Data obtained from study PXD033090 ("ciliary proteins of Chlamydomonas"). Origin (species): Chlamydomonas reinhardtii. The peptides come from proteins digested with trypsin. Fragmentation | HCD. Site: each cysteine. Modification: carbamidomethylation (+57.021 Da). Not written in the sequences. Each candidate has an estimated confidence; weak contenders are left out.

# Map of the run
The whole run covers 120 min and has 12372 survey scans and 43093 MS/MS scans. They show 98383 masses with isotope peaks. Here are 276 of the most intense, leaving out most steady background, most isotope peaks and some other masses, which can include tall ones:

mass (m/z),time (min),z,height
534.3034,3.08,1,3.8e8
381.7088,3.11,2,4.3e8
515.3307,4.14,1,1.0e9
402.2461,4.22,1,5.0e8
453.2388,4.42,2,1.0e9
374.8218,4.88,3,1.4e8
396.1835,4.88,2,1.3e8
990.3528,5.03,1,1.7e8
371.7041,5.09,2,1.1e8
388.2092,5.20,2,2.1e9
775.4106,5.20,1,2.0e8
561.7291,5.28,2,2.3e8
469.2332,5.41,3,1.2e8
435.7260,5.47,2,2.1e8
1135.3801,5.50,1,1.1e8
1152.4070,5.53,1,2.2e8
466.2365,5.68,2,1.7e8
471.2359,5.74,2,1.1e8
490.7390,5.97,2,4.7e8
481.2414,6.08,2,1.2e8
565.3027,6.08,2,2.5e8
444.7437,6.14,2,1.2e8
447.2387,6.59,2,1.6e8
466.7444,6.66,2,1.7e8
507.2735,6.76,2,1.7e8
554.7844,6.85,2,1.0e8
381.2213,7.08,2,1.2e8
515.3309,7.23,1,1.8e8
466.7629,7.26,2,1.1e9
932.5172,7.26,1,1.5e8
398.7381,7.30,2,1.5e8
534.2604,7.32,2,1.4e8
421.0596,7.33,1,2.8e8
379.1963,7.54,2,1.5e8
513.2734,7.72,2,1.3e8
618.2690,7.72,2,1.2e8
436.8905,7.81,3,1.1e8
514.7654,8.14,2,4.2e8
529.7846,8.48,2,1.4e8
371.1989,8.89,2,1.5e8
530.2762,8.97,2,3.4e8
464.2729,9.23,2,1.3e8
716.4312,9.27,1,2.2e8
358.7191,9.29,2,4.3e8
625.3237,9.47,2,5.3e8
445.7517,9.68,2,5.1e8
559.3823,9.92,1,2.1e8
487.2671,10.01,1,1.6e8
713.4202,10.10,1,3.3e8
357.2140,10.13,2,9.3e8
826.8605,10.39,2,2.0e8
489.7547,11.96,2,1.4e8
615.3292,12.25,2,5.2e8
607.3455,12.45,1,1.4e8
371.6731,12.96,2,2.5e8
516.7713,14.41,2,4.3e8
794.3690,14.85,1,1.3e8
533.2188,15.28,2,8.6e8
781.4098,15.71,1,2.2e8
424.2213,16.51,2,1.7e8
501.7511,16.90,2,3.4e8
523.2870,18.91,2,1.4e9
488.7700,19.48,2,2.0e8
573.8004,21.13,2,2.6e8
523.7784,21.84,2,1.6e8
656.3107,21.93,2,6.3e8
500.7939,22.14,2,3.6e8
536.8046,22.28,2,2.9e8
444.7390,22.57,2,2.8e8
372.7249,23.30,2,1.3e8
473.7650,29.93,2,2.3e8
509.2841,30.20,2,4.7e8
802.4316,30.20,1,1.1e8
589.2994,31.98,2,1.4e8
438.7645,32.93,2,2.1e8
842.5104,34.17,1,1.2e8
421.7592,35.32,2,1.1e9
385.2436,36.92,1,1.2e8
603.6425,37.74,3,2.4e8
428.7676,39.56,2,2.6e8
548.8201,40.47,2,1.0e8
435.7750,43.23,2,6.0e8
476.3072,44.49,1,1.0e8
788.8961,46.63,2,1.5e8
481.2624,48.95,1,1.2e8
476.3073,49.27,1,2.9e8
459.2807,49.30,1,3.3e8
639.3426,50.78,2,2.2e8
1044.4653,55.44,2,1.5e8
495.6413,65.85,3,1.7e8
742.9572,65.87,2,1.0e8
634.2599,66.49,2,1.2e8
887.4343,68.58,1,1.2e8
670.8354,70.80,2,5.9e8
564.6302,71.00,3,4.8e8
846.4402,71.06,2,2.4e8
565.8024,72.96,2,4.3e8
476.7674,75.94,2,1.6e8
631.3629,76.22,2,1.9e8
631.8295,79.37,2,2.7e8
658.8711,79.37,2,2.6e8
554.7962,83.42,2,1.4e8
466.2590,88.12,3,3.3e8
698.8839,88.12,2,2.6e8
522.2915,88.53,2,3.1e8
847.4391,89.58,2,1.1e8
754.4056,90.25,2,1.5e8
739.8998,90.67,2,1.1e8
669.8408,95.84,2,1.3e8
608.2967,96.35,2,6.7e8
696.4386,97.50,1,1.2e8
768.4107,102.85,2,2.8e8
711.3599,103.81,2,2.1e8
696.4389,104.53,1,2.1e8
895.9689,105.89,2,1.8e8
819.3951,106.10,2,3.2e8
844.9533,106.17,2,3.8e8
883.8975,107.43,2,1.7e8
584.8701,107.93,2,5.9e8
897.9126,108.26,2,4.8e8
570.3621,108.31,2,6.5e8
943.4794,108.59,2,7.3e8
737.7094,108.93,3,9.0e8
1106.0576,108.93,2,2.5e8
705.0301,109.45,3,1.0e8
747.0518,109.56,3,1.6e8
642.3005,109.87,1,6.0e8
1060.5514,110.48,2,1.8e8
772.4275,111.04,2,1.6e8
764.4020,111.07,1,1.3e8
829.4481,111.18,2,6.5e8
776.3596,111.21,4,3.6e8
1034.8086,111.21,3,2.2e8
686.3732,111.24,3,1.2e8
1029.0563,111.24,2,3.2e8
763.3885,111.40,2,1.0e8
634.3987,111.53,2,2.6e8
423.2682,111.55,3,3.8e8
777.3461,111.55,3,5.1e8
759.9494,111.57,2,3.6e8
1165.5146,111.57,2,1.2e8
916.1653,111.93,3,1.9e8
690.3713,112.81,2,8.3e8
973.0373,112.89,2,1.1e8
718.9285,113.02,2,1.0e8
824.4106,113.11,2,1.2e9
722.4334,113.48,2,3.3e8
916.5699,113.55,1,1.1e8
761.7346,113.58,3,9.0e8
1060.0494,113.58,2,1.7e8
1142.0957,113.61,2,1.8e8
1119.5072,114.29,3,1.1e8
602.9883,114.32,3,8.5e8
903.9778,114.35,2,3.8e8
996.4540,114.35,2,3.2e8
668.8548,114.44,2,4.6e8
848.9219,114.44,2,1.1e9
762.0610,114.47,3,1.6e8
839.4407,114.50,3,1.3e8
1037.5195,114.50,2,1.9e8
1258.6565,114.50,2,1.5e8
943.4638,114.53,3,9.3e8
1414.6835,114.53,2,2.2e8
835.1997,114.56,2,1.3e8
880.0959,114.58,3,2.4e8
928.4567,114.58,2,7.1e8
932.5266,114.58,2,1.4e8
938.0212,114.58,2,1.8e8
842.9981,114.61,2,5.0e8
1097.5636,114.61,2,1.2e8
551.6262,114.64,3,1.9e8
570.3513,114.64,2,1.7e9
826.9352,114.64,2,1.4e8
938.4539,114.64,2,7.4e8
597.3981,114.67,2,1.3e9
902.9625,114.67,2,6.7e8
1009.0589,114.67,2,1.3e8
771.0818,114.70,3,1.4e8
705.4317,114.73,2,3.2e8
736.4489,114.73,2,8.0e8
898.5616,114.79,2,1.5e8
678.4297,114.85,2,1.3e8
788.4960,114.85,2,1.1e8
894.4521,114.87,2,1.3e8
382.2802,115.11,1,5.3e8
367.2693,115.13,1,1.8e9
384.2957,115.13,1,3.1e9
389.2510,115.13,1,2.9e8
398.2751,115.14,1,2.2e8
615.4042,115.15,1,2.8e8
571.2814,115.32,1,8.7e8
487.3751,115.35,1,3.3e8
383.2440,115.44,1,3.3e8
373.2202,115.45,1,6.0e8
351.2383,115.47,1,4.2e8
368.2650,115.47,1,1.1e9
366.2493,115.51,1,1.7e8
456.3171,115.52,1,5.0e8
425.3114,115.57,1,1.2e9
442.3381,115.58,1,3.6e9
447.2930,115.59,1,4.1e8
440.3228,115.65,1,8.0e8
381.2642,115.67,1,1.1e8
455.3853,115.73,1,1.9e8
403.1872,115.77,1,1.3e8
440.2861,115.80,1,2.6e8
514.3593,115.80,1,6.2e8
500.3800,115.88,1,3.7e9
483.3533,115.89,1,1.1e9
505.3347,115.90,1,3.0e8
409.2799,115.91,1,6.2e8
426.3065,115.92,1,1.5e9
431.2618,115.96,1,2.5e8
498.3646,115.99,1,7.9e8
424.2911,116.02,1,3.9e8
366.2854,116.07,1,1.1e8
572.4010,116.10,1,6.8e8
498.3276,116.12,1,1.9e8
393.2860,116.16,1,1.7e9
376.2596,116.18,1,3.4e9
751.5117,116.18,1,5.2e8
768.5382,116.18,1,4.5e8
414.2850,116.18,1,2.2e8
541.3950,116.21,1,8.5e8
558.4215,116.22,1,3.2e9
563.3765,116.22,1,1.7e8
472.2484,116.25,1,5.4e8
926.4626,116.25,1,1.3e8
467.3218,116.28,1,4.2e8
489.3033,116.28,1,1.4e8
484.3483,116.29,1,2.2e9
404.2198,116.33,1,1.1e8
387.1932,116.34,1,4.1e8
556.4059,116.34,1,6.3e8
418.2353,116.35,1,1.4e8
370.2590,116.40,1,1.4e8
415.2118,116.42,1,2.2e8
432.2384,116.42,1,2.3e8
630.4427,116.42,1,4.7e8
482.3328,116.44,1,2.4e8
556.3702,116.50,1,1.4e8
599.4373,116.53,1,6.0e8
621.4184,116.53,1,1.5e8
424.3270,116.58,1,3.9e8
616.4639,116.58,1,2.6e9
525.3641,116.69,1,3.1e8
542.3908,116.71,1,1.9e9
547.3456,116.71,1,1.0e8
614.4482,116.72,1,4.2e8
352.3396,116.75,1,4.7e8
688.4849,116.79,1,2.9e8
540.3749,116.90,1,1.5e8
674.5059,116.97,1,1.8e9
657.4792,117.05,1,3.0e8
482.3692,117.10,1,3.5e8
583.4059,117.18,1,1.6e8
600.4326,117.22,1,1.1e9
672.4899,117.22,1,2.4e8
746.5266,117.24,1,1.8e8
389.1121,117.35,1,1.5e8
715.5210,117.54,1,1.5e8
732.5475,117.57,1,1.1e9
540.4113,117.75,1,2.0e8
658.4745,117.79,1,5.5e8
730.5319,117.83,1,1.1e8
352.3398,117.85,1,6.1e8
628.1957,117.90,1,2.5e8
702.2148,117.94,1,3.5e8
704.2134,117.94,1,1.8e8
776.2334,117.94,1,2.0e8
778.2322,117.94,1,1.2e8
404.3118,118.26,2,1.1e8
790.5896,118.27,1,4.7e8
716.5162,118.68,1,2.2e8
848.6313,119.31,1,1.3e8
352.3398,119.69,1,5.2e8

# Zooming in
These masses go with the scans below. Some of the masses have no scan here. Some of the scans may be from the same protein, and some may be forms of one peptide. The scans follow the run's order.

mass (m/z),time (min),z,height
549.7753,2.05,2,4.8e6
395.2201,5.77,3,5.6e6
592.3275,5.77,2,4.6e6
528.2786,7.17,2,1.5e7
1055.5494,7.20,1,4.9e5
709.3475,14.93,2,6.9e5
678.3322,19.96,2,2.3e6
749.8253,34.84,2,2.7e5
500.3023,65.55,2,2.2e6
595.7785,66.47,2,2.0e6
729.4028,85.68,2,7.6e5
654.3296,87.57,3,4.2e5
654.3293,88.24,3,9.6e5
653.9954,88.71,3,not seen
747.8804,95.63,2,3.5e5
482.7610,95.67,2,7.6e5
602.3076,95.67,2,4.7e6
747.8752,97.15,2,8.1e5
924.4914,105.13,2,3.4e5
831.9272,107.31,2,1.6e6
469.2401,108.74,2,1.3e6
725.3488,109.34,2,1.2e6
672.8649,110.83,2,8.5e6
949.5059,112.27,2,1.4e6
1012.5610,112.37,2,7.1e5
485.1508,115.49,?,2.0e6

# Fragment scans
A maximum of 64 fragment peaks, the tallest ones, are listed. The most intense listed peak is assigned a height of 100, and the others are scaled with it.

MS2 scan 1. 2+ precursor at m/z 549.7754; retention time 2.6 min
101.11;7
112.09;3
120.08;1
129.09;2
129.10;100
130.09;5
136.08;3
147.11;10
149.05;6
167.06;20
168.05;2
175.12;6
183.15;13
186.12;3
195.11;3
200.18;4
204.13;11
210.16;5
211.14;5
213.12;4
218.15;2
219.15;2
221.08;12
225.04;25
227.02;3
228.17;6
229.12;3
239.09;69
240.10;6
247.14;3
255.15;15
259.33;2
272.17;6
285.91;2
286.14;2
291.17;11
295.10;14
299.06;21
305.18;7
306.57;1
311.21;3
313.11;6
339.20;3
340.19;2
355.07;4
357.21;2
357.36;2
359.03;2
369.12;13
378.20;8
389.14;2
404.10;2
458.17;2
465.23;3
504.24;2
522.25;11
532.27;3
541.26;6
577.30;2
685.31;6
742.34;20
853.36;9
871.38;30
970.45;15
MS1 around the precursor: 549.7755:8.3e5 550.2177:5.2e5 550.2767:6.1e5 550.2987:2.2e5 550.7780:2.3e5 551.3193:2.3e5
Best hit: KVEGYGSSSGK (prob. 99%)
From: Peptidyl-prolyl cis-trans isomerase (CHLRE_01g002300v5, A8JD64)
Fragment assignments: 101.11 (a1) | 129.10 (y1-H2O) | 130.09 (y1-NH3) | 136.08 (imm(Y)) | 147.11 (y1) | 186.12 (y2-H2O) | 200.18 (a2) | 204.13 (y2) | 210.16 (b2-H2O) | 211.14 (b2-NH3) | 228.17 (b2) | 286.14 (int VEG) | 291.17 (y3) | 339.20 (b3-H2O) | 340.19 (b3-NH3) | 357.21 (b3) | 378.20 (y4) | 465.23 (y5) | 504.24 (y6-H2O) | 522.25 (y6) | 541.26 (precursor-NH3^2) | 577.30 (b5) | 685.31 (y7) | 742.34 (y8) | 853.36 (y9-H2O) | 871.38 (y9) | 970.45 (y10)

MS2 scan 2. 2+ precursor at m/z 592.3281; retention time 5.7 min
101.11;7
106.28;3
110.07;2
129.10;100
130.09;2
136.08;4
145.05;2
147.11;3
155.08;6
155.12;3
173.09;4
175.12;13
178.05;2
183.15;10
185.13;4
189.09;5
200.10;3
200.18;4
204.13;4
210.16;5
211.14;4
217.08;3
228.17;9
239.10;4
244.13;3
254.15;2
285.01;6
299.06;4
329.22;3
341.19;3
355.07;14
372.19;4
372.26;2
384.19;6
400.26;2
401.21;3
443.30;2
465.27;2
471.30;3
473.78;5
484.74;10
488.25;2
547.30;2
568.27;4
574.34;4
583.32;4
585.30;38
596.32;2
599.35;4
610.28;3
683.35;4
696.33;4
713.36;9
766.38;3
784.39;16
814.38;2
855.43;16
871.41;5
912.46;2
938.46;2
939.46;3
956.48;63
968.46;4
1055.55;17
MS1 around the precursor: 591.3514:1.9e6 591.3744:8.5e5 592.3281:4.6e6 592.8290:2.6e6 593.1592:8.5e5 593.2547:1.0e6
Best hit: KVTAAQPSPER (prob. 99%)
From: EF-hand domain-containing protein (CHLRE_12g509350v5, A0A2K3D2Q7)
Fragment assignments: 101.11 (a1) | 155.08 (int TA-H2O) | 173.09 (int TA) | 175.12 (y1) | 200.10 (int AQ) | 200.18 (a2) | 210.16 (b2-H2O) | 211.14 (b2-NH3) | 228.17 (b2) | 244.13 (int TAA) | 329.22 (b3) | 372.19 (int TAAQ) | 372.26 (a4) | 384.19 (y3-NH3) | 400.26 (b4) | 401.21 (y3) | 443.30 (a5) | 471.30 (b5) | 488.25 (y4) | 568.27 (y5-NH3) | 583.32 (precursor-H2O^2) | 585.30 (y5) | 599.35 (b6) | 696.33 (y6-NH3) | 713.36 (y6) | 784.39 (y7) | 855.43 (y8) | 938.46 (y9-H2O) | 939.46 (y9-NH3) | 956.48 (y9) | 1055.55 (y10)

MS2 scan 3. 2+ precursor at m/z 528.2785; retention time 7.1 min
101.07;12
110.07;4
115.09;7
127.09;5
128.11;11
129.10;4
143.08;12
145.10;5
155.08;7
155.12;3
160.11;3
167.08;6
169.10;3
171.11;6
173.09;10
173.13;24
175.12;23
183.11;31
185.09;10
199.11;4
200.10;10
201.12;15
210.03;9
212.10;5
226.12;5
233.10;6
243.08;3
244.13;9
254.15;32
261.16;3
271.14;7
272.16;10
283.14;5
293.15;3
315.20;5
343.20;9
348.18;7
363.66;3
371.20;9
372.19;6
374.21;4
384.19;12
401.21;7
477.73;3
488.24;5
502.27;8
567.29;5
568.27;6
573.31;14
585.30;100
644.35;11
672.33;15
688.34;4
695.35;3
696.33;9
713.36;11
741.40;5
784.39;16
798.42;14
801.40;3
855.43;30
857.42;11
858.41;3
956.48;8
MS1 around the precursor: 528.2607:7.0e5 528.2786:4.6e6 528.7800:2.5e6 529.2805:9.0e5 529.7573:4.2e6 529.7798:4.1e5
Relative to scan 2, the neutral mass is about 128.10 Da lighter. Recurring here: that scan's y1, y3, y4, y5, y6, y7, y8 and y9. Moved by the same mass: that scan's b3 to 201.12 (b2 here), b4 to 272.16 (b3 here), b5 to 343.20 (b4 here).
Best hit: VTAAQPSPER (prob. 99%)
From: EF-hand domain-containing protein (CHLRE_12g509350v5, A0A2K3D2Q7)
Fragment assignments: 101.07 (imm(Q)) | 115.09 (int AA-CO) | 143.08 (int AA) | 145.10 (int TA-CO) | 155.08 (int TA-H2O) | 167.08 (int PS-H2O) | 173.09 (int TA) | 173.13 (a2) | 175.12 (y1) | 183.11 (b2-H2O) | 185.09 (int PS) | 200.10 (int AQ) | 201.12 (b2) | 226.12 (int QP) | 244.13 (int TAA) | 254.15 (b3-H2O) | 271.14 (int AAQ) | 272.16 (b3) | 293.15 (y5^2) | 315.20 (a4) | 343.20 (b4) | 348.18 (y6-H2O^2) | 372.19 (int TAAQ) | 384.19 (y3-NH3) | 401.21 (y3) | 488.24 (y4) | 567.29 (y5-H2O) | 568.27 (y5-NH3) | 585.30 (y5) | 695.35 (y6-H2O) | 696.33 (y6-NH3) | 713.36 (y6) | 784.39 (y7) | 855.43 (y8) | 956.48 (y9)

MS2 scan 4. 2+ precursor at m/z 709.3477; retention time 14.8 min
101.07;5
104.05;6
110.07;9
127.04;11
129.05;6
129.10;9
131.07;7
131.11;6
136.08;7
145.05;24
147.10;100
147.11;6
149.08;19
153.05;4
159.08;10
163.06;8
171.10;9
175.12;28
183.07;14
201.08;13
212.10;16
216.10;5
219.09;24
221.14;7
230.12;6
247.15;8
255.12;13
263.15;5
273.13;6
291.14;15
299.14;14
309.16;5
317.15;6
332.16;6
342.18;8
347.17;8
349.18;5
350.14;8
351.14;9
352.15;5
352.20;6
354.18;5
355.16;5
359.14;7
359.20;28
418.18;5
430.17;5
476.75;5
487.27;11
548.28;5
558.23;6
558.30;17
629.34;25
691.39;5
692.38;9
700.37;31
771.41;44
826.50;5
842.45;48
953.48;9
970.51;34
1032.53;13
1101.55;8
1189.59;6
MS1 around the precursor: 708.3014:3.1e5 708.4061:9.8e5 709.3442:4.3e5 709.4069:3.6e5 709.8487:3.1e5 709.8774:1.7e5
Best hit: none found

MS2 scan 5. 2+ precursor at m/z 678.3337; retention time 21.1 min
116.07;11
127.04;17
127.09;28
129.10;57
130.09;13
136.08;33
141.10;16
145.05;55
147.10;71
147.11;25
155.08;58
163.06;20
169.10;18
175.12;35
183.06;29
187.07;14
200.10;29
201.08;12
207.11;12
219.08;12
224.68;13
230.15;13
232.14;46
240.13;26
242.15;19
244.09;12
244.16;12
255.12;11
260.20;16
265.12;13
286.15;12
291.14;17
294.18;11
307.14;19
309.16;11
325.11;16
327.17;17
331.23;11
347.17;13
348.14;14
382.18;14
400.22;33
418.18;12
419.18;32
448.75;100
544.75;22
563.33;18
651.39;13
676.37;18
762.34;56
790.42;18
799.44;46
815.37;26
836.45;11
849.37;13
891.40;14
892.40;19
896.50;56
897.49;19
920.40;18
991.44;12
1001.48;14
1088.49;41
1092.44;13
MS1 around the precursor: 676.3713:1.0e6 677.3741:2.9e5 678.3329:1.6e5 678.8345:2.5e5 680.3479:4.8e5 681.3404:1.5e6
Best hit: GPLPAASPSGSSN(deam)GR (prob. 98%)
From: Uncharacterized protein (CHLRE_14g618776v5, A0A2K3CXV9)
Fragment assignments: 127.09 (a2) | 155.08 (b2) | 175.12 (y1) | 232.14 (y2) | 240.13 (int PAA) | 327.17 (int PAAS) | 347.17 (y3) | 544.75 (y12^2) | 762.34 (y8) | 849.37 (y9) | 920.40 (y10) | 991.44 (y11) | 1088.49 (y12)

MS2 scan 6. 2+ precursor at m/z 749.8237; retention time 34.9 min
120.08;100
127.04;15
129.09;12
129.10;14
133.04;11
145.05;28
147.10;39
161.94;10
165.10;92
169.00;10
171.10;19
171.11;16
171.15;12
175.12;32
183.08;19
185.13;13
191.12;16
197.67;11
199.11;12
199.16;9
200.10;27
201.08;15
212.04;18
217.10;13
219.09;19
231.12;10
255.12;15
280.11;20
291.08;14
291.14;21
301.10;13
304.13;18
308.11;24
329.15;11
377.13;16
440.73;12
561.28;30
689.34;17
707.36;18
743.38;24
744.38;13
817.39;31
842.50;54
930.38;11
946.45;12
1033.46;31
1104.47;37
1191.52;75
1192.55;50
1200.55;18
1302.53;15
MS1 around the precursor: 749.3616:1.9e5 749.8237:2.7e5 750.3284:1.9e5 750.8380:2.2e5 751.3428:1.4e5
Best hit: FCSASEQQAWER (prob. 99%)
From: Peptidase M11 gametolysin domain-containing protein (CHLRE_09g393700v5, A8IZV1)
Fragment assignments: 120.08 (imm(F)) | 133.04 (imm(C(cam))) | 175.12 (y1) | 280.11 (a2) | 308.11 (b2) | 377.13 (b3-H2O) | 561.28 (y4) | 689.34 (y5) | 817.39 (y6) | 946.45 (y7) | 1033.46 (y8) | 1191.52 (y10)

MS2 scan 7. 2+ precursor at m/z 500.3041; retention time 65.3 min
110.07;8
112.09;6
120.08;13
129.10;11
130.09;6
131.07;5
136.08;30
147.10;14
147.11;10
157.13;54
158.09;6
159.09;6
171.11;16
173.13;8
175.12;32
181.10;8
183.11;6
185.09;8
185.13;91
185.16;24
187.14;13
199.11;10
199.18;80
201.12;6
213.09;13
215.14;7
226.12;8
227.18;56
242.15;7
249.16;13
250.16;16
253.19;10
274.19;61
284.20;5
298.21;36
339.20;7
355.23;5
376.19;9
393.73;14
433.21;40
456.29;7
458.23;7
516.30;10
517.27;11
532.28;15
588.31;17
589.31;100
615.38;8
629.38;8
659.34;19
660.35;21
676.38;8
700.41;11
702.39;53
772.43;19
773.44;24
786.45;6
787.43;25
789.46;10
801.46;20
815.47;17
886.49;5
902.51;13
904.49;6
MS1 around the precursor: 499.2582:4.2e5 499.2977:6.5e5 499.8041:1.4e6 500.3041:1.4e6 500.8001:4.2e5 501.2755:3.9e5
Best hit: LLLAAGADVR at M+1 (prob. 99%)
From: Uncharacterized protein (CHLRE_01g043800v5, A0A2K3E7K8)
Fragment assignments: 112.09 (imm(R-NH3)) | 158.09 (y1-NH3) | 175.12 (y1) | 199.18 (a2) | 227.18 (b2) | 274.19 (y2) | 298.21 (int LLA) | 517.27 (y5) | 588.31 (y6) | 659.34 (y7) | 660.35 (y7 13C) | 772.43 (y8) | 773.44 (y8 13C)

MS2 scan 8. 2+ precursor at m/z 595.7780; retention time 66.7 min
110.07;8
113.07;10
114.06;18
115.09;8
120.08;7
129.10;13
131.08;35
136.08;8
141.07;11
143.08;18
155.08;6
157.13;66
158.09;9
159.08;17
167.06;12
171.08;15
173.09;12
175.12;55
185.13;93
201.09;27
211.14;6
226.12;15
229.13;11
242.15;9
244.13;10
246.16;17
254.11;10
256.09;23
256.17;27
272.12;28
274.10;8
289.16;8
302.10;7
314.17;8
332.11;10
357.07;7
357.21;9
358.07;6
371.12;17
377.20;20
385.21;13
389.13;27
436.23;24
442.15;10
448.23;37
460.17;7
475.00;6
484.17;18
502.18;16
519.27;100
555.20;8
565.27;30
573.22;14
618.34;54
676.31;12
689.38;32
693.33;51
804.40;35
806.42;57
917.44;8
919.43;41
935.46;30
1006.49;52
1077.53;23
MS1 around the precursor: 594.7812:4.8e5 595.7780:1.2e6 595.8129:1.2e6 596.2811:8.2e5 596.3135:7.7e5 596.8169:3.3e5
Best hit: (ac)-AGTDDAVAAMAR (prob. 99%)
From: EF-hand domain-containing protein (CHLRE_12g509350v5, A0A2K3D2Q7)
Fragment assignments: 114.06 (b1) | 131.08 (int GT-CO) | 141.07 (int GT-H2O) | 143.08 (a2) | 158.09 (y1-NH3) | 159.08 (int GT) | 171.08 (b2) | 175.12 (y1) | 229.13 (y2-NH3) | 242.15 (int AVA) | 244.13 (a3) | 246.16 (y2) | 254.11 (b3-H2O) | 256.09 (int GTD-H2O) | 272.12 (b3) | 274.10 (int GTD) | 302.10 (int DDA) | 332.11 (int TDD) | 377.20 (y3) | 389.13 (int GTDD) | 448.23 (y4) | 484.17 (b5-H2O) | 502.18 (b5) | 519.27 (y5) | 555.20 (b6-H2O) | 573.22 (b6) | 618.34 (y6) | 689.38 (y7) | 804.40 (y8) | 919.43 (y9)
Further peaks fit a co-eluting peptide: LAAELQEFNR, charge 2, m/z 595.81; its peaks: 185.13 (b2) | 256.17 (b3) | 289.16 (y2) | 385.21 (b4) | 436.23 (y3) | 565.27 (y4) | 693.33 (y5) | 806.42 (y6) | 935.46 (y7) | 1006.49 (y8) | 1077.53 (y9)

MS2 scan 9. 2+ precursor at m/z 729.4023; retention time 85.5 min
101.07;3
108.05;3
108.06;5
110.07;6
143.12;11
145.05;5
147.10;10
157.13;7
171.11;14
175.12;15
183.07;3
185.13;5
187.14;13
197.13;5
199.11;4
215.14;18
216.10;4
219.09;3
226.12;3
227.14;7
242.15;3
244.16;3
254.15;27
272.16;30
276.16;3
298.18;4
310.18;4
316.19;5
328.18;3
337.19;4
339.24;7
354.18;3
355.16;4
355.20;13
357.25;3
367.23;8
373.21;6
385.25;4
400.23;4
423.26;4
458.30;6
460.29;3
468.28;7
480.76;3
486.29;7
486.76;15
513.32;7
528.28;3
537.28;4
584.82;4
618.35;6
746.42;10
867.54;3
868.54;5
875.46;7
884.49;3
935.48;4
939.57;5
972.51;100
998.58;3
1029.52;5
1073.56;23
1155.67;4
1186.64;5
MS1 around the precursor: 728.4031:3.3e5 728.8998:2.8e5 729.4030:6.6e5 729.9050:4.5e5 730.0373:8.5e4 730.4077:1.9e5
Best hit: GLTLTPEQSAALTR (prob. 99%)
From: Uncharacterized protein (CHLRE_17g714400v5, A0A2K3CPV3)
Fragment assignments: 101.07 (imm(Q)) | 143.12 (a2) | 157.13 (int AL-CO) | 171.11 (b2) | 175.12 (y1) | 185.13 (int AL) | 187.14 (int LT-CO) | 197.13 (int LT-H2O) | 199.11 (int TP) | 215.14 (int LT) | 216.10 (int QS) | 244.16 (a3) | 254.15 (b3-H2O) | 272.16 (b3) | 276.16 (y2) | 298.18 (int TLT-H2O) | 316.19 (int TLT) | 355.16 (int PEQ) | 357.25 (a4) | 367.23 (b4-H2O) | 385.25 (b4) | 458.30 (a5) | 460.29 (y4) | 468.28 (b5-H2O) | 486.29 (b5) | 486.76 (y9^2) | 513.32 (y5-H2O) | 528.28 (y10-H2O^2) | 537.28 (y10^2) | 584.82 (y11-H2O^2) | 618.35 (y6) | 746.42 (y7) | 875.46 (y8) | 972.51 (y9) | 1073.56 (y10) | 1186.64 (y11)

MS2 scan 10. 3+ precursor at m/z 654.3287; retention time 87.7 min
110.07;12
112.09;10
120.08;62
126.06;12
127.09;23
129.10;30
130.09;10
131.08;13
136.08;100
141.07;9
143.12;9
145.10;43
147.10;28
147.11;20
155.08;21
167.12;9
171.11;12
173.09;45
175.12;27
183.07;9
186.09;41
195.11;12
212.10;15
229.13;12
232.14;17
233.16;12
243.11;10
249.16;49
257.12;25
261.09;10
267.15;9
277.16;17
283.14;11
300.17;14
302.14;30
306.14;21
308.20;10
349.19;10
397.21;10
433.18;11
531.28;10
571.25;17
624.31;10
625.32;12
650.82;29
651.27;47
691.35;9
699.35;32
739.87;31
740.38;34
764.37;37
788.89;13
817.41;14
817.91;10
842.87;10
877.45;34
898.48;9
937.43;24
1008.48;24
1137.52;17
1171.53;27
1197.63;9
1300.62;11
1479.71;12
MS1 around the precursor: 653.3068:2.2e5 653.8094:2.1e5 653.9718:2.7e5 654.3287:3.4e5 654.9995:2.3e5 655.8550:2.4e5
Best hit: GGAAAGPPPLPHPTDFSTNR at M+1 (prob. 90%)
From: Uncharacterized protein (CHLRE_17g714400v5, A0A2K3CPV3)
Fragment assignments: 110.07 (imm(H)) | 112.09 (imm(R-NH3)) | 120.08 (imm(F)) | 175.12 (y1) | 186.09 (b3) | 229.13 (a4) | 257.12 (b4) | 308.20 (int PPL) | 349.19 (int GPPP) | 624.31 (y5) | 691.35 (y12^2) | 739.87 (y13^2) | 937.43 (y8) | 1171.53 (y10)

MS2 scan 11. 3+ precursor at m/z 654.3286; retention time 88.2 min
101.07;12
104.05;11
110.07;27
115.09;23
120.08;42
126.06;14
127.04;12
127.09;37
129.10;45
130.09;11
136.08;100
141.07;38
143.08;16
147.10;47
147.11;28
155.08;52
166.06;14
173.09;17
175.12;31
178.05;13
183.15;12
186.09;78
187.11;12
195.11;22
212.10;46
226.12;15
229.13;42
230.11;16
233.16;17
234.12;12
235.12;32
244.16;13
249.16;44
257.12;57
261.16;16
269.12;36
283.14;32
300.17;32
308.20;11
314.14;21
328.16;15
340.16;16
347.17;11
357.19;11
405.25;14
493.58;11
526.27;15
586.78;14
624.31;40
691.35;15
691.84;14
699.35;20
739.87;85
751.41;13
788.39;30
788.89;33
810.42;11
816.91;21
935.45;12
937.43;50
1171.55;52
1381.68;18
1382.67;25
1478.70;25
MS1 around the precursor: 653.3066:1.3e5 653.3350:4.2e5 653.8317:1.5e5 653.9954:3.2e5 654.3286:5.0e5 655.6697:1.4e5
Best hit: GGAAAGPPPLPHPTDFSTNR at M+1 (prob. 99%)
From: Uncharacterized protein (CHLRE_17g714400v5, A0A2K3CPV3)
Fragment assignments: 110.07 (imm(H)) | 120.08 (imm(F)) | 175.12 (y1) | 186.09 (b3) | 226.12 (int AGP) | 229.13 (a4) | 257.12 (b4) | 300.17 (a5) | 308.20 (int PPL) | 328.16 (b5) | 405.25 (int PPPL) | 624.31 (y5) | 691.35 (y12^2) | 739.87 (y13^2) | 788.39 (y14^2) | 788.89 (y14^2 13C) | 816.91 (y15^2) | 937.43 (y8) | 1171.55 (y10) | 1381.68 (y12)

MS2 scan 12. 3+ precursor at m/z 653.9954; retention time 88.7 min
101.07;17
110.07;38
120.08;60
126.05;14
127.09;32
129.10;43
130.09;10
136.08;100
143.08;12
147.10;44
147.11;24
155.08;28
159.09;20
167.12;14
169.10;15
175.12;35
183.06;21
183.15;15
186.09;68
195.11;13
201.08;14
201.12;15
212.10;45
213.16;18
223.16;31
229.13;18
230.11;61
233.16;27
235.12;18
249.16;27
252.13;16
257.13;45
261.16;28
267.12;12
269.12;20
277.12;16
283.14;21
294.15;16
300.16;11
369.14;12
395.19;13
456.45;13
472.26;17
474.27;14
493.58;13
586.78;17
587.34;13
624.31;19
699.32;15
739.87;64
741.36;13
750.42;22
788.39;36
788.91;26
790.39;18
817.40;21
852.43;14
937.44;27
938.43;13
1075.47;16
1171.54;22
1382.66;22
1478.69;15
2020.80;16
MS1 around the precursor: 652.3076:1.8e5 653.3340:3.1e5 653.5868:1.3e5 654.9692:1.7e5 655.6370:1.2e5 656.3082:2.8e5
Best hit: GGAAAGPPPLPHPTDFSTNR (prob. 90%)
From: Uncharacterized protein (CHLRE_17g714400v5, A0A2K3CPV3)
Fragment assignments: 110.07 (imm(H)) | 120.08 (imm(F)) | 175.12 (y1) | 186.09 (b3) | 252.13 (int GPP) | 257.13 (b4) | 624.31 (y5) | 739.87 (y13^2) | 788.39 (y14^2) | 852.43 (y16^2) | 937.44 (y8) | 1171.54 (y10)

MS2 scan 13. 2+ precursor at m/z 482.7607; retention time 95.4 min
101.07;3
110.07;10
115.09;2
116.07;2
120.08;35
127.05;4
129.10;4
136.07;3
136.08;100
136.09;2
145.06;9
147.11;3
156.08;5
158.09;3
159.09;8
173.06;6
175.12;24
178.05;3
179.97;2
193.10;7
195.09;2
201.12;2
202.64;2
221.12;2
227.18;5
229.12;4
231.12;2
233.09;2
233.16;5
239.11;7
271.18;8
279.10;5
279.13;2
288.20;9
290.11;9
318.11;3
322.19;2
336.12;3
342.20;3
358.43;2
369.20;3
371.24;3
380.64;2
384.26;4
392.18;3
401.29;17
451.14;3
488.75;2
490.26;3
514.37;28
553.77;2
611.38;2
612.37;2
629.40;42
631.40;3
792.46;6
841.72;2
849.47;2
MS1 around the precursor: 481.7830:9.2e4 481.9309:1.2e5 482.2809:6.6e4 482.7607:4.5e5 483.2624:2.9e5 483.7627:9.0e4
Best hit: DGYDLLLR (prob. 99%)
From: Uncharacterized protein (CHLRE_01g043800v5, A0A2K3E7K8)
Fragment assignments: 136.08 (imm(Y)) | 145.06 (a2) | 158.09 (y1-NH3) | 173.06 (b2) | 175.12 (y1) | 201.12 (int DL-CO) | 227.18 (int LL) | 229.12 (int DL) | 271.18 (y2-NH3) | 279.10 (int YD) | 288.20 (y2) | 318.11 (b3-H2O) | 336.12 (b3) | 342.20 (int DLL) | 384.26 (y3-NH3) | 401.29 (y3) | 451.14 (b4) | 514.37 (y4) | 612.37 (y5-NH3) | 629.40 (y5) | 792.46 (y6)

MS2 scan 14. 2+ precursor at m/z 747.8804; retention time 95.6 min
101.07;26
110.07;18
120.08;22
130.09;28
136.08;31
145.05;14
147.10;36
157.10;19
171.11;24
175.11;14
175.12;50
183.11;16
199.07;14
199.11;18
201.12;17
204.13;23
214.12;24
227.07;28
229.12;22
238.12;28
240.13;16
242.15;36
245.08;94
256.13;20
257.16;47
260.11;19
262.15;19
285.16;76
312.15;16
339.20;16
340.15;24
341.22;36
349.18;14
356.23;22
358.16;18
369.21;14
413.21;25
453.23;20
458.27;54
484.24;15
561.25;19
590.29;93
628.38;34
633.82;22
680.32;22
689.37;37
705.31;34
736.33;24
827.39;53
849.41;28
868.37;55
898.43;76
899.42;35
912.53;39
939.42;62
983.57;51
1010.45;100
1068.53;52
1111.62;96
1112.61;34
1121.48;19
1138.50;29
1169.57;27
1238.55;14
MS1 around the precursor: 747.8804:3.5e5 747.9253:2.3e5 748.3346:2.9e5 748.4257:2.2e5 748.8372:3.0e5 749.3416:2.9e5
Best hit: LDPTGLAFTTESSR (prob. 99%)
From: Uncharacterized protein (CHLRE_01g043800v5, A0A2K3E7K8)
Fragment assignments: 120.08 (imm(F)) | 175.12 (y1) | 201.12 (a2) | 229.12 (b2) | 262.15 (y2) | 349.18 (y3) | 484.24 (b5) | 633.82 (y12^2) | 680.32 (y6) | 827.39 (y7) | 898.43 (y8) | 1068.53 (y10) | 1169.57 (y11)
Further peaks fit a co-eluting peptide: EDLQAAYDHFMR, charge 2, m/z 748.34; its peaks: 245.08 (b2) | 358.16 (b3) | 453.23 (y3) | 590.29 (y4) | 705.31 (y5) | 868.37 (y6) | 939.42 (y7) | 1010.45 (y8)

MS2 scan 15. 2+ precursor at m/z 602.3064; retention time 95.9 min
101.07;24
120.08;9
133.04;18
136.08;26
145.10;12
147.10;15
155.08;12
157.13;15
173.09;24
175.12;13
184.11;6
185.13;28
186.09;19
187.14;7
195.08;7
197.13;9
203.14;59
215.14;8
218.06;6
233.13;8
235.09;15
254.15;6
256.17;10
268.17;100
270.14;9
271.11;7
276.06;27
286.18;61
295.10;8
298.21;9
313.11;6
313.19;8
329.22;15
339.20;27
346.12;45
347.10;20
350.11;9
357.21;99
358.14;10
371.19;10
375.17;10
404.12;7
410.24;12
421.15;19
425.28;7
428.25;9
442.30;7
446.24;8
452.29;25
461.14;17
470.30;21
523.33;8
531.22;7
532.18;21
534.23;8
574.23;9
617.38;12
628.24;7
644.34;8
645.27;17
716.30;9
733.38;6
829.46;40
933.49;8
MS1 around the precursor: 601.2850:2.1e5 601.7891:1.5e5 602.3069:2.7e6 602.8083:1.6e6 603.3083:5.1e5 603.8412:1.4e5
Best hit: ATIAIADCGQLA (prob. 90%)
From: Peptidyl-prolyl cis-trans isomerase (CHLRE_01g002300v5, A8JD64)
Fragment assignments: 101.07 (imm(Q)) | 133.04 (imm(C(cam))) | 145.10 (a2) | 155.08 (b2-H2O) | 173.09 (b2) | 185.13 (y2-H2O) | 186.09 (int GQ) | 187.14 (int TI-CO) | 197.13 (int TI-H2O) | 203.14 (y2) | 215.14 (int TI) | 218.06 (int CG) | 256.17 (int AIA) | 268.17 (b3-H2O) | 276.06 (int DC) | 286.18 (b3) | 298.21 (int IAI) | 313.19 (y3-H2O) | 329.22 (a4) | 339.20 (b4-H2O) | 346.12 (int CGQ) | 347.10 (int ADC) | 357.21 (b4) | 371.19 (y4-NH3) | 404.12 (int ADCG) | 442.30 (a5) | 452.29 (b5-H2O) | 461.14 (int DCGQ) | 470.30 (b5) | 523.33 (b6-H2O) | 531.22 (y5-NH3) | 645.27 (y6-H2O) | 716.30 (y7-H2O)

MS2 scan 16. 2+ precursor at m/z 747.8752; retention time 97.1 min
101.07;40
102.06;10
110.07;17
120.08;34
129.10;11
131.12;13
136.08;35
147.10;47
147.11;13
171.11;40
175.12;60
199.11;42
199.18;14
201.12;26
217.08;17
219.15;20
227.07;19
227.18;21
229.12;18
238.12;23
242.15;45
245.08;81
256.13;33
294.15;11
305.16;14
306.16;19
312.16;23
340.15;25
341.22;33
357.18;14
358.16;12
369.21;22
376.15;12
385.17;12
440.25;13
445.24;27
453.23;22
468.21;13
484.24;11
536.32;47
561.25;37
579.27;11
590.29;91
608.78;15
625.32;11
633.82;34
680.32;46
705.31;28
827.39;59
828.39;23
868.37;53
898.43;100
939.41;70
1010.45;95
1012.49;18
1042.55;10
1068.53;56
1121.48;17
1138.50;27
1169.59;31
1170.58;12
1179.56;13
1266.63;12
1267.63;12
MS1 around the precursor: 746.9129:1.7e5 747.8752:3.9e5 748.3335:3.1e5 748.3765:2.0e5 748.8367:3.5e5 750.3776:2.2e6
The same precursor as scan 14, but 2 min later. The peaks in common include scan 14's b2, b5, y1, y6, y7, y8, y10 and y12^2.
Best hit: LDPTGLAFTTESSR (prob. 99%)
From: Uncharacterized protein (CHLRE_01g043800v5, A0A2K3E7K8)
Fragment assignments: 102.06 (imm(E)) | 120.08 (imm(F)) | 175.12 (y1) | 201.12 (a2) | 229.12 (b2) | 238.12 (int PTG-H2O) | 242.15 (int GLA) | 256.13 (int PTG) | 369.21 (int PTGL) | 440.25 (int PTGLA) | 484.24 (b5) | 579.27 (y5) | 633.82 (y12^2) | 680.32 (y6) | 827.39 (y7) | 898.43 (y8) | 1068.53 (y10) | 1266.63 (y12) | 1267.63 (y12 13C)
Further peaks fit a co-eluting peptide: EDLQAAYDHFMR, charge 2, m/z 748.34; its peaks: 245.08 (b2) | 306.16 (y2) | 358.16 (b3) | 453.23 (y3) | 590.29 (y4) | 868.37 (y6) | 939.41 (y7) | 1010.45 (y8)

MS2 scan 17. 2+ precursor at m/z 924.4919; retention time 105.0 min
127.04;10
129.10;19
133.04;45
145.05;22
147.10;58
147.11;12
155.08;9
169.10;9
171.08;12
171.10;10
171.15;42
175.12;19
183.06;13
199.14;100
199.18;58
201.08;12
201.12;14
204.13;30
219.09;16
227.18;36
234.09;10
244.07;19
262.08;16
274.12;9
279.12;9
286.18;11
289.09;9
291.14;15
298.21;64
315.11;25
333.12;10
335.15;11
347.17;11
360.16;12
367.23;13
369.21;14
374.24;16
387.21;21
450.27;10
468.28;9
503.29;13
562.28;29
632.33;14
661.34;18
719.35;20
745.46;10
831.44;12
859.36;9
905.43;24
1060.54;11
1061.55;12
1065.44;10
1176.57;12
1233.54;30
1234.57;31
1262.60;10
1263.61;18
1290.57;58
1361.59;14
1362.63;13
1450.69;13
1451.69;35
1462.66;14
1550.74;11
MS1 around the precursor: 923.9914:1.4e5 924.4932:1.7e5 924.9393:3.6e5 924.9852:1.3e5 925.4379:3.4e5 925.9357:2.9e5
Best hit: VVVVSTSDTQAVVNICR at M+1 (prob. 80%); alternatively VVVVSTSDTQ(deam)AVVNICR (prob. 20%)
From: Peptidase M11 gametolysin domain-containing protein (CHLRE_09g393700v5, A8IZV1)
Fragment assignments (first sequence): 133.04 (imm(C(cam))) | 171.15 (a2) | 175.12 (y1) | 199.14 (b2) | 286.18 (int VVS) | 298.21 (b3) | 335.15 (y2) | 562.28 (y4) | 661.34 (y5) | 831.44 (y7) | 1060.54 (y9) | 1061.55 (y9 13C) | 1262.60 (y11) | 1263.61 (y11 13C) | 1450.69 (y13) | 1451.69 (y13 13C)

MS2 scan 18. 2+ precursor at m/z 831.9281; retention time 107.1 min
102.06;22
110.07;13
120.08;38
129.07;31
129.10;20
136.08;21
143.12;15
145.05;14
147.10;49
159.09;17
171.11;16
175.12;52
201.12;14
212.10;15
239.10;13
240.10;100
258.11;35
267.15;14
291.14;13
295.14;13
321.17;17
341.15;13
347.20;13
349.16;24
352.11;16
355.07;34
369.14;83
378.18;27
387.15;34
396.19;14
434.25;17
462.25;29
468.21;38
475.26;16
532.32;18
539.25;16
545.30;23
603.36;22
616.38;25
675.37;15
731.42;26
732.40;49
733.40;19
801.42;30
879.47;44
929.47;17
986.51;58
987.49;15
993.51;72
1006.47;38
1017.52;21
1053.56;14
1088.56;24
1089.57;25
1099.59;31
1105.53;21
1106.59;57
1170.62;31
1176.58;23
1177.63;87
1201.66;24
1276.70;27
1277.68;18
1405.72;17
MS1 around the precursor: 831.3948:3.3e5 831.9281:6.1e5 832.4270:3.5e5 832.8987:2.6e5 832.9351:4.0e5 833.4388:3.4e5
Best hit: EQEVALNFGSIQATR (prob. 99%)
From: Uncharacterized protein (CHLRE_01g043800v5, A0A2K3E7K8)
Fragment assignments: 102.06 (a1) | 120.08 (imm(F)) | 143.12 (int VA-CO) | 171.11 (int VA) | 175.12 (y1) | 201.12 (int SI) | 240.10 (b2-H2O) | 258.11 (b2) | 347.20 (y3) | 369.14 (b3-H2O) | 387.15 (b3) | 468.21 (b4-H2O) | 475.26 (y4) | 539.25 (b5-H2O) | 675.37 (y6) | 732.40 (y7) | 879.47 (y8) | 993.51 (y9) | 1088.56 (y10-H2O) | 1089.57 (y10-NH3) | 1106.59 (y10) | 1177.63 (y11) | 1276.70 (y12) | 1405.72 (y13)

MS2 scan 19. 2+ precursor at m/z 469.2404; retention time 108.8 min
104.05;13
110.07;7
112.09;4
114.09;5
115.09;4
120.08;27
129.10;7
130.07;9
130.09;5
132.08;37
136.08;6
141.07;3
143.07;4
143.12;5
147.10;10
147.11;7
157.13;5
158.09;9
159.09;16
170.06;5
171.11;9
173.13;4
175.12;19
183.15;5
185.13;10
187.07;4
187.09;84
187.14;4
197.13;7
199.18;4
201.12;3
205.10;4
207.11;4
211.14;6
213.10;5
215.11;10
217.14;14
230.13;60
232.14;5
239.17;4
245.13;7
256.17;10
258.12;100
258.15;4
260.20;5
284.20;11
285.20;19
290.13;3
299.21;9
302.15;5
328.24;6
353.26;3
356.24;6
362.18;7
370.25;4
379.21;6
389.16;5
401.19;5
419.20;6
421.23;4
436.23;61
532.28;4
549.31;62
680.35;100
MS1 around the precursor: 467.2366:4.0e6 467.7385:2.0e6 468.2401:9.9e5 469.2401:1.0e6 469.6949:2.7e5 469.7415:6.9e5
Best hit: AWMLGFGR (prob. 99%)
From: Uncharacterized protein (CHLRE_01g043800v5, A0A2K3E7K8)
Fragment assignments: 104.05 (imm(M)) | 112.09 (imm(R-NH3)) | 120.08 (imm(F)) | 143.12 (int LG-CO) | 158.09 (y1-NH3) | 159.09 (imm(W)) | 171.11 (int LG) | 175.12 (y1) | 205.10 (int GF) | 215.11 (y2-NH3) | 217.14 (int ML-CO) | 230.13 (a2) | 232.14 (y2) | 245.13 (int ML) | 258.12 (b2) | 302.15 (int MLG) | 362.18 (y3-NH3) | 379.21 (y3) | 389.16 (b3) | 419.20 (y4-NH3) | 436.23 (y4) | 532.28 (y5-NH3) | 549.31 (y5) | 680.35 (y6)

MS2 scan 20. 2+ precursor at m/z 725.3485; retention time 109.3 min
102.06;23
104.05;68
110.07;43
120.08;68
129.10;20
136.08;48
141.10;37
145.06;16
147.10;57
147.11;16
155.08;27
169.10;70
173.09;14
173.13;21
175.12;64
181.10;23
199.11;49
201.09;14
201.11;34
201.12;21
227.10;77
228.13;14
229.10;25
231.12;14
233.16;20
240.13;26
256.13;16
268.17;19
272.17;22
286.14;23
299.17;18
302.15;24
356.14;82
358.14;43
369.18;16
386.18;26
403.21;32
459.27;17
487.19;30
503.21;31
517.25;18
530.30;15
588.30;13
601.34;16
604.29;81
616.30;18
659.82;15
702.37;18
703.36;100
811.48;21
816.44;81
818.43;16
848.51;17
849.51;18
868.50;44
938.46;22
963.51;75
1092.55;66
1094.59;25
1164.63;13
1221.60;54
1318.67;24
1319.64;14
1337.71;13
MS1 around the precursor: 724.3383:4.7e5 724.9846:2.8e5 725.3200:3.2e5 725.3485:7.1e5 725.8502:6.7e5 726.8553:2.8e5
Best hit: MPEEFLVSNPMR (prob. 99%)
From: Uncharacterized protein (CHLRE_17g714400v5, A0A2K3CPV3)
Fragment assignments: 102.06 (imm(E)) | 104.05 (imm(M)) | 120.08 (imm(F)) | 175.12 (y1) | 199.11 (int PE-CO) | 201.11 (a2) | 227.10 (int PE) | 229.10 (b2) | 356.14 (int PEE) | 358.14 (b3) | 386.18 (y3-NH3) | 403.21 (y3) | 487.19 (b4) | 503.21 (int PEEF) | 517.25 (y4) | 604.29 (y5) | 616.30 (int PEEFL) | 659.82 (y11^2) | 703.36 (y6) | 816.44 (y7) | 963.51 (y8) | 1092.55 (y9) | 1221.60 (y10)

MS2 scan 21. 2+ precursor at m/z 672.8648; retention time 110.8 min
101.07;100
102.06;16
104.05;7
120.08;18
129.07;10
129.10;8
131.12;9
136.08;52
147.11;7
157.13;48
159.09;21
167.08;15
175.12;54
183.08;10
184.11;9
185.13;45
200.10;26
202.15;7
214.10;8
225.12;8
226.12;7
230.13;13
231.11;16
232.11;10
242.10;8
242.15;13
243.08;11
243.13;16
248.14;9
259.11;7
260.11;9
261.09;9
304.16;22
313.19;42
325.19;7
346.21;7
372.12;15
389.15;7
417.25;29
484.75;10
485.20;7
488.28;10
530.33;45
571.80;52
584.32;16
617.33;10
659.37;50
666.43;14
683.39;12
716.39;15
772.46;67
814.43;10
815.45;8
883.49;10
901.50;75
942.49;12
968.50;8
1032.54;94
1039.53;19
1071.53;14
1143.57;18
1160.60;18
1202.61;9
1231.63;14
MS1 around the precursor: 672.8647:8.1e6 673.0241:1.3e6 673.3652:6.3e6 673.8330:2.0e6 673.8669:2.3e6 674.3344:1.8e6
Best hit: LAQMELELIER (prob. 99%)
From: EF-hand domain-containing protein (CHLRE_12g509350v5, A0A2K3D2Q7)
Fragment assignments: 101.07 (imm(Q)) | 102.06 (imm(E)) | 104.05 (imm(M)) | 157.13 (a2) | 175.12 (y1) | 185.13 (b2) | 200.10 (int AQ) | 225.12 (int EL-H2O) | 232.11 (int QM-CO) | 243.08 (int ME-H2O) | 243.13 (int EL) | 260.11 (int QM) | 261.09 (int ME) | 304.16 (y2) | 313.19 (b3) | 389.15 (int QME) | 417.25 (y3) | 530.33 (y4) | 571.80 (y9-H2O^2) | 659.37 (y5) | 772.46 (y6) | 883.49 (y7-H2O) | 901.50 (y7) | 1032.54 (y8) | 1143.57 (y9-NH3) | 1160.60 (y9) | 1231.63 (y10)

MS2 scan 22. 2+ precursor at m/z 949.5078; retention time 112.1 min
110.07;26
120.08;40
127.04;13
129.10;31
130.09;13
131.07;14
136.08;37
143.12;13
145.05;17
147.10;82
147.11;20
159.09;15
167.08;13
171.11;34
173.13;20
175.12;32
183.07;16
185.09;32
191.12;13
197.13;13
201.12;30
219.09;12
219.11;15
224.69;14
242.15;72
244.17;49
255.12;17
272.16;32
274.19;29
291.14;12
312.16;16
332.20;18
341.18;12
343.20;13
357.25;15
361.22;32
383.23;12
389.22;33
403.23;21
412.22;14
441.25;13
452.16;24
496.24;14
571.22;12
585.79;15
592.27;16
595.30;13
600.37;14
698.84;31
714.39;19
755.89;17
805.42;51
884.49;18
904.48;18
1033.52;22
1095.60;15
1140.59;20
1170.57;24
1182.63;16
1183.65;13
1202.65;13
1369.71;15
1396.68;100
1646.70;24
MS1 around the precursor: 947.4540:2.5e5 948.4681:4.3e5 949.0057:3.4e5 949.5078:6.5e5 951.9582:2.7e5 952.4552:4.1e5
Best hit: SLAASVDASGGGGGPLSGVLPK at M+1 (prob. 90%)
From: Uncharacterized protein (CHLRE_17g714400v5, A0A2K3CPV3)
Fragment assignments: 129.10 (y1-H2O) | 130.09 (y1-NH3) | 147.11 (y1) | 173.13 (a2) | 201.12 (b2) | 244.17 (y2) | 272.16 (b3) | 343.20 (b4) | 357.25 (y3) | 412.22 (b5-H2O) | 600.37 (y6)

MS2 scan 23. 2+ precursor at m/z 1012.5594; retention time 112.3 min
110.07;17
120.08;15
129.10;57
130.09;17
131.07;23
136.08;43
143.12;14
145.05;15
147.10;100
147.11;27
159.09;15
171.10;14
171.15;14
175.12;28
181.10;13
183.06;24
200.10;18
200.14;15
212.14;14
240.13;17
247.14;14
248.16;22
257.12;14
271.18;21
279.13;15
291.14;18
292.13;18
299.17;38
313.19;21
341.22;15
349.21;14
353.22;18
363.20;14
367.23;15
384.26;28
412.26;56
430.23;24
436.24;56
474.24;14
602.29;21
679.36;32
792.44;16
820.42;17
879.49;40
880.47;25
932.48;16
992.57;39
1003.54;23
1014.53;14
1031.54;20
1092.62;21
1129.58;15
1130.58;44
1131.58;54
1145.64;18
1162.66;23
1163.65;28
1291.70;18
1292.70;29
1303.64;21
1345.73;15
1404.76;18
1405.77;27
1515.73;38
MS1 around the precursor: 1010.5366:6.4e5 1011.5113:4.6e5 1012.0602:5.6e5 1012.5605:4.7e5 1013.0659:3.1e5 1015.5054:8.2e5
Best hit: KAYQQLEAVLSLGSVSTTK at M+1 (prob. 99%)
From: EF-hand domain-containing protein (CHLRE_12g509350v5, A0A2K3D2Q7)
Fragment assignments: 129.10 (y1-H2O) | 130.09 (y1-NH3) | 136.08 (imm(Y)) | 147.11 (y1) | 200.14 (b2) | 248.16 (y2) | 349.21 (y3) | 363.20 (b3) | 436.24 (y4) | 474.24 (b4-NH3) | 602.29 (b5-NH3) | 679.36 (y7) | 792.44 (y8) | 879.49 (y9) | 932.48 (b8) | 992.57 (y10) | 1003.54 (precursor-NH3^2) | 1014.53 (b9-NH3) | 1031.54 (b9) | 1145.64 (y12-NH3) | 1162.66 (y12) | 1163.65 (y12 13C) | 1291.70 (y13) | 1292.70 (y13 13C)

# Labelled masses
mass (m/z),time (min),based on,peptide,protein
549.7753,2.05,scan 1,KVEGYGSSSGK,Peptidyl-prolyl cis-trans isomerase (A8JD64)
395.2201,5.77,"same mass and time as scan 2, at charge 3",KVTAAQPSPER,EF-hand domain-containing protein (A0A2K3D2Q7)
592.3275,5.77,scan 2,KVTAAQPSPER,EF-hand domain-containing protein (A0A2K3D2Q7)
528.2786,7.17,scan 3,VTAAQPSPER,EF-hand domain-containing protein (A0A2K3D2Q7)
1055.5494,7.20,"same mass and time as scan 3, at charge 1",VTAAQPSPER,EF-hand domain-containing protein (A0A2K3D2Q7)
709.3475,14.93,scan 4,unknown,-
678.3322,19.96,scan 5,GPLPAASPSGSSN(deam)GR,Uncharacterized protein (A0A2K3CXV9)
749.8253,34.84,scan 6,FCSASEQQAWER,Peptidase M11 gametolysin domain-containing protein (A8IZV1)
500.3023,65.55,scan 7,LLLAAGADVR at M+1,Uncharacterized protein (A0A2K3E7K8)
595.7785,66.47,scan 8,(ac)-AGTDDAVAAMAR,EF-hand domain-containing protein (A0A2K3D2Q7)
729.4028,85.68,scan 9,GLTLTPEQSAALTR,Uncharacterized protein (A0A2K3CPV3)
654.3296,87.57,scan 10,GGAAAGPPPLPHPTDFSTNR at M+1,Uncharacterized protein (A0A2K3CPV3)
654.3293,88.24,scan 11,GGAAAGPPPLPHPTDFSTNR at M+1,Uncharacterized protein (A0A2K3CPV3)
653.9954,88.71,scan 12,GGAAAGPPPLPHPTDFSTNR,Uncharacterized protein (A0A2K3CPV3)
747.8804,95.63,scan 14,LDPTGLAFTTESSR,Uncharacterized protein (A0A2K3E7K8)
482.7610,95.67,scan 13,DGYDLLLR,Uncharacterized protein (A0A2K3E7K8)
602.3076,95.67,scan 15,ATIAIADCGQLA,Peptidyl-prolyl cis-trans isomerase (A8JD64)
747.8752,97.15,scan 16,LDPTGLAFTTESSR,Uncharacterized protein (A0A2K3E7K8)
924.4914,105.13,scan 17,VVVVSTSDTQAVVNICR at M+1 (uncertain),Peptidase M11 gametolysin domain-containing protein (A8IZV1)
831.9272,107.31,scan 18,EQEVALNFGSIQATR,Uncharacterized protein (A0A2K3E7K8)
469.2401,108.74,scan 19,AWMLGFGR,Uncharacterized protein (A0A2K3E7K8)
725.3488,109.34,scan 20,MPEEFLVSNPMR,Uncharacterized protein (A0A2K3CPV3)
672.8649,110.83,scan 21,LAQMELELIER,EF-hand domain-containing protein (A0A2K3D2Q7)
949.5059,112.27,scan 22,SLAASVDASGGGGGPLSGVLPK at M+1,Uncharacterized protein (A0A2K3CPV3)
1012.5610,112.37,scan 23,KAYQQLEAVLSLGSVSTTK at M+1,EF-hand domain-containing protein (A0A2K3D2Q7)
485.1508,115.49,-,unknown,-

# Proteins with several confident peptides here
- Scans 1 and 15: 2 peptides of Peptidyl-prolyl cis-trans isomerase (CHLRE_01g002300v5, A8JD64). These scans cover residues 148-158 and 161-172 of its 172 residues.
- Scans 2, 3, 8, 21 and 23: 5 peptides of EF-hand domain-containing protein (CHLRE_12g509350v5, A0A2K3D2Q7). These scans cover residues 2-13, 197-207, 217-235 and 247-257 of its 366 residues.
- Scans 6 and 17: 2 peptides of Peptidase M11 gametolysin domain-containing protein (CHLRE_09g393700v5, A8IZV1). These scans cover residues 315-326 and 602-618 of its 647 residues.
- Scans 7, 13, 14, 16, 18 and 19: 5 peptides of Uncharacterized protein (CHLRE_01g043800v5, A0A2K3E7K8). These scans cover residues 273-290, 299-313, 325-332 and 620-633 of its 670 residues.
- Scans 9, 10, 11, 12, 20 and 22: 4 peptides of Uncharacterized protein (CHLRE_17g714400v5, A0A2K3CPV3). These scans cover residues 162-183, 464-483, 550-563 and 628-639 of its 672 residues.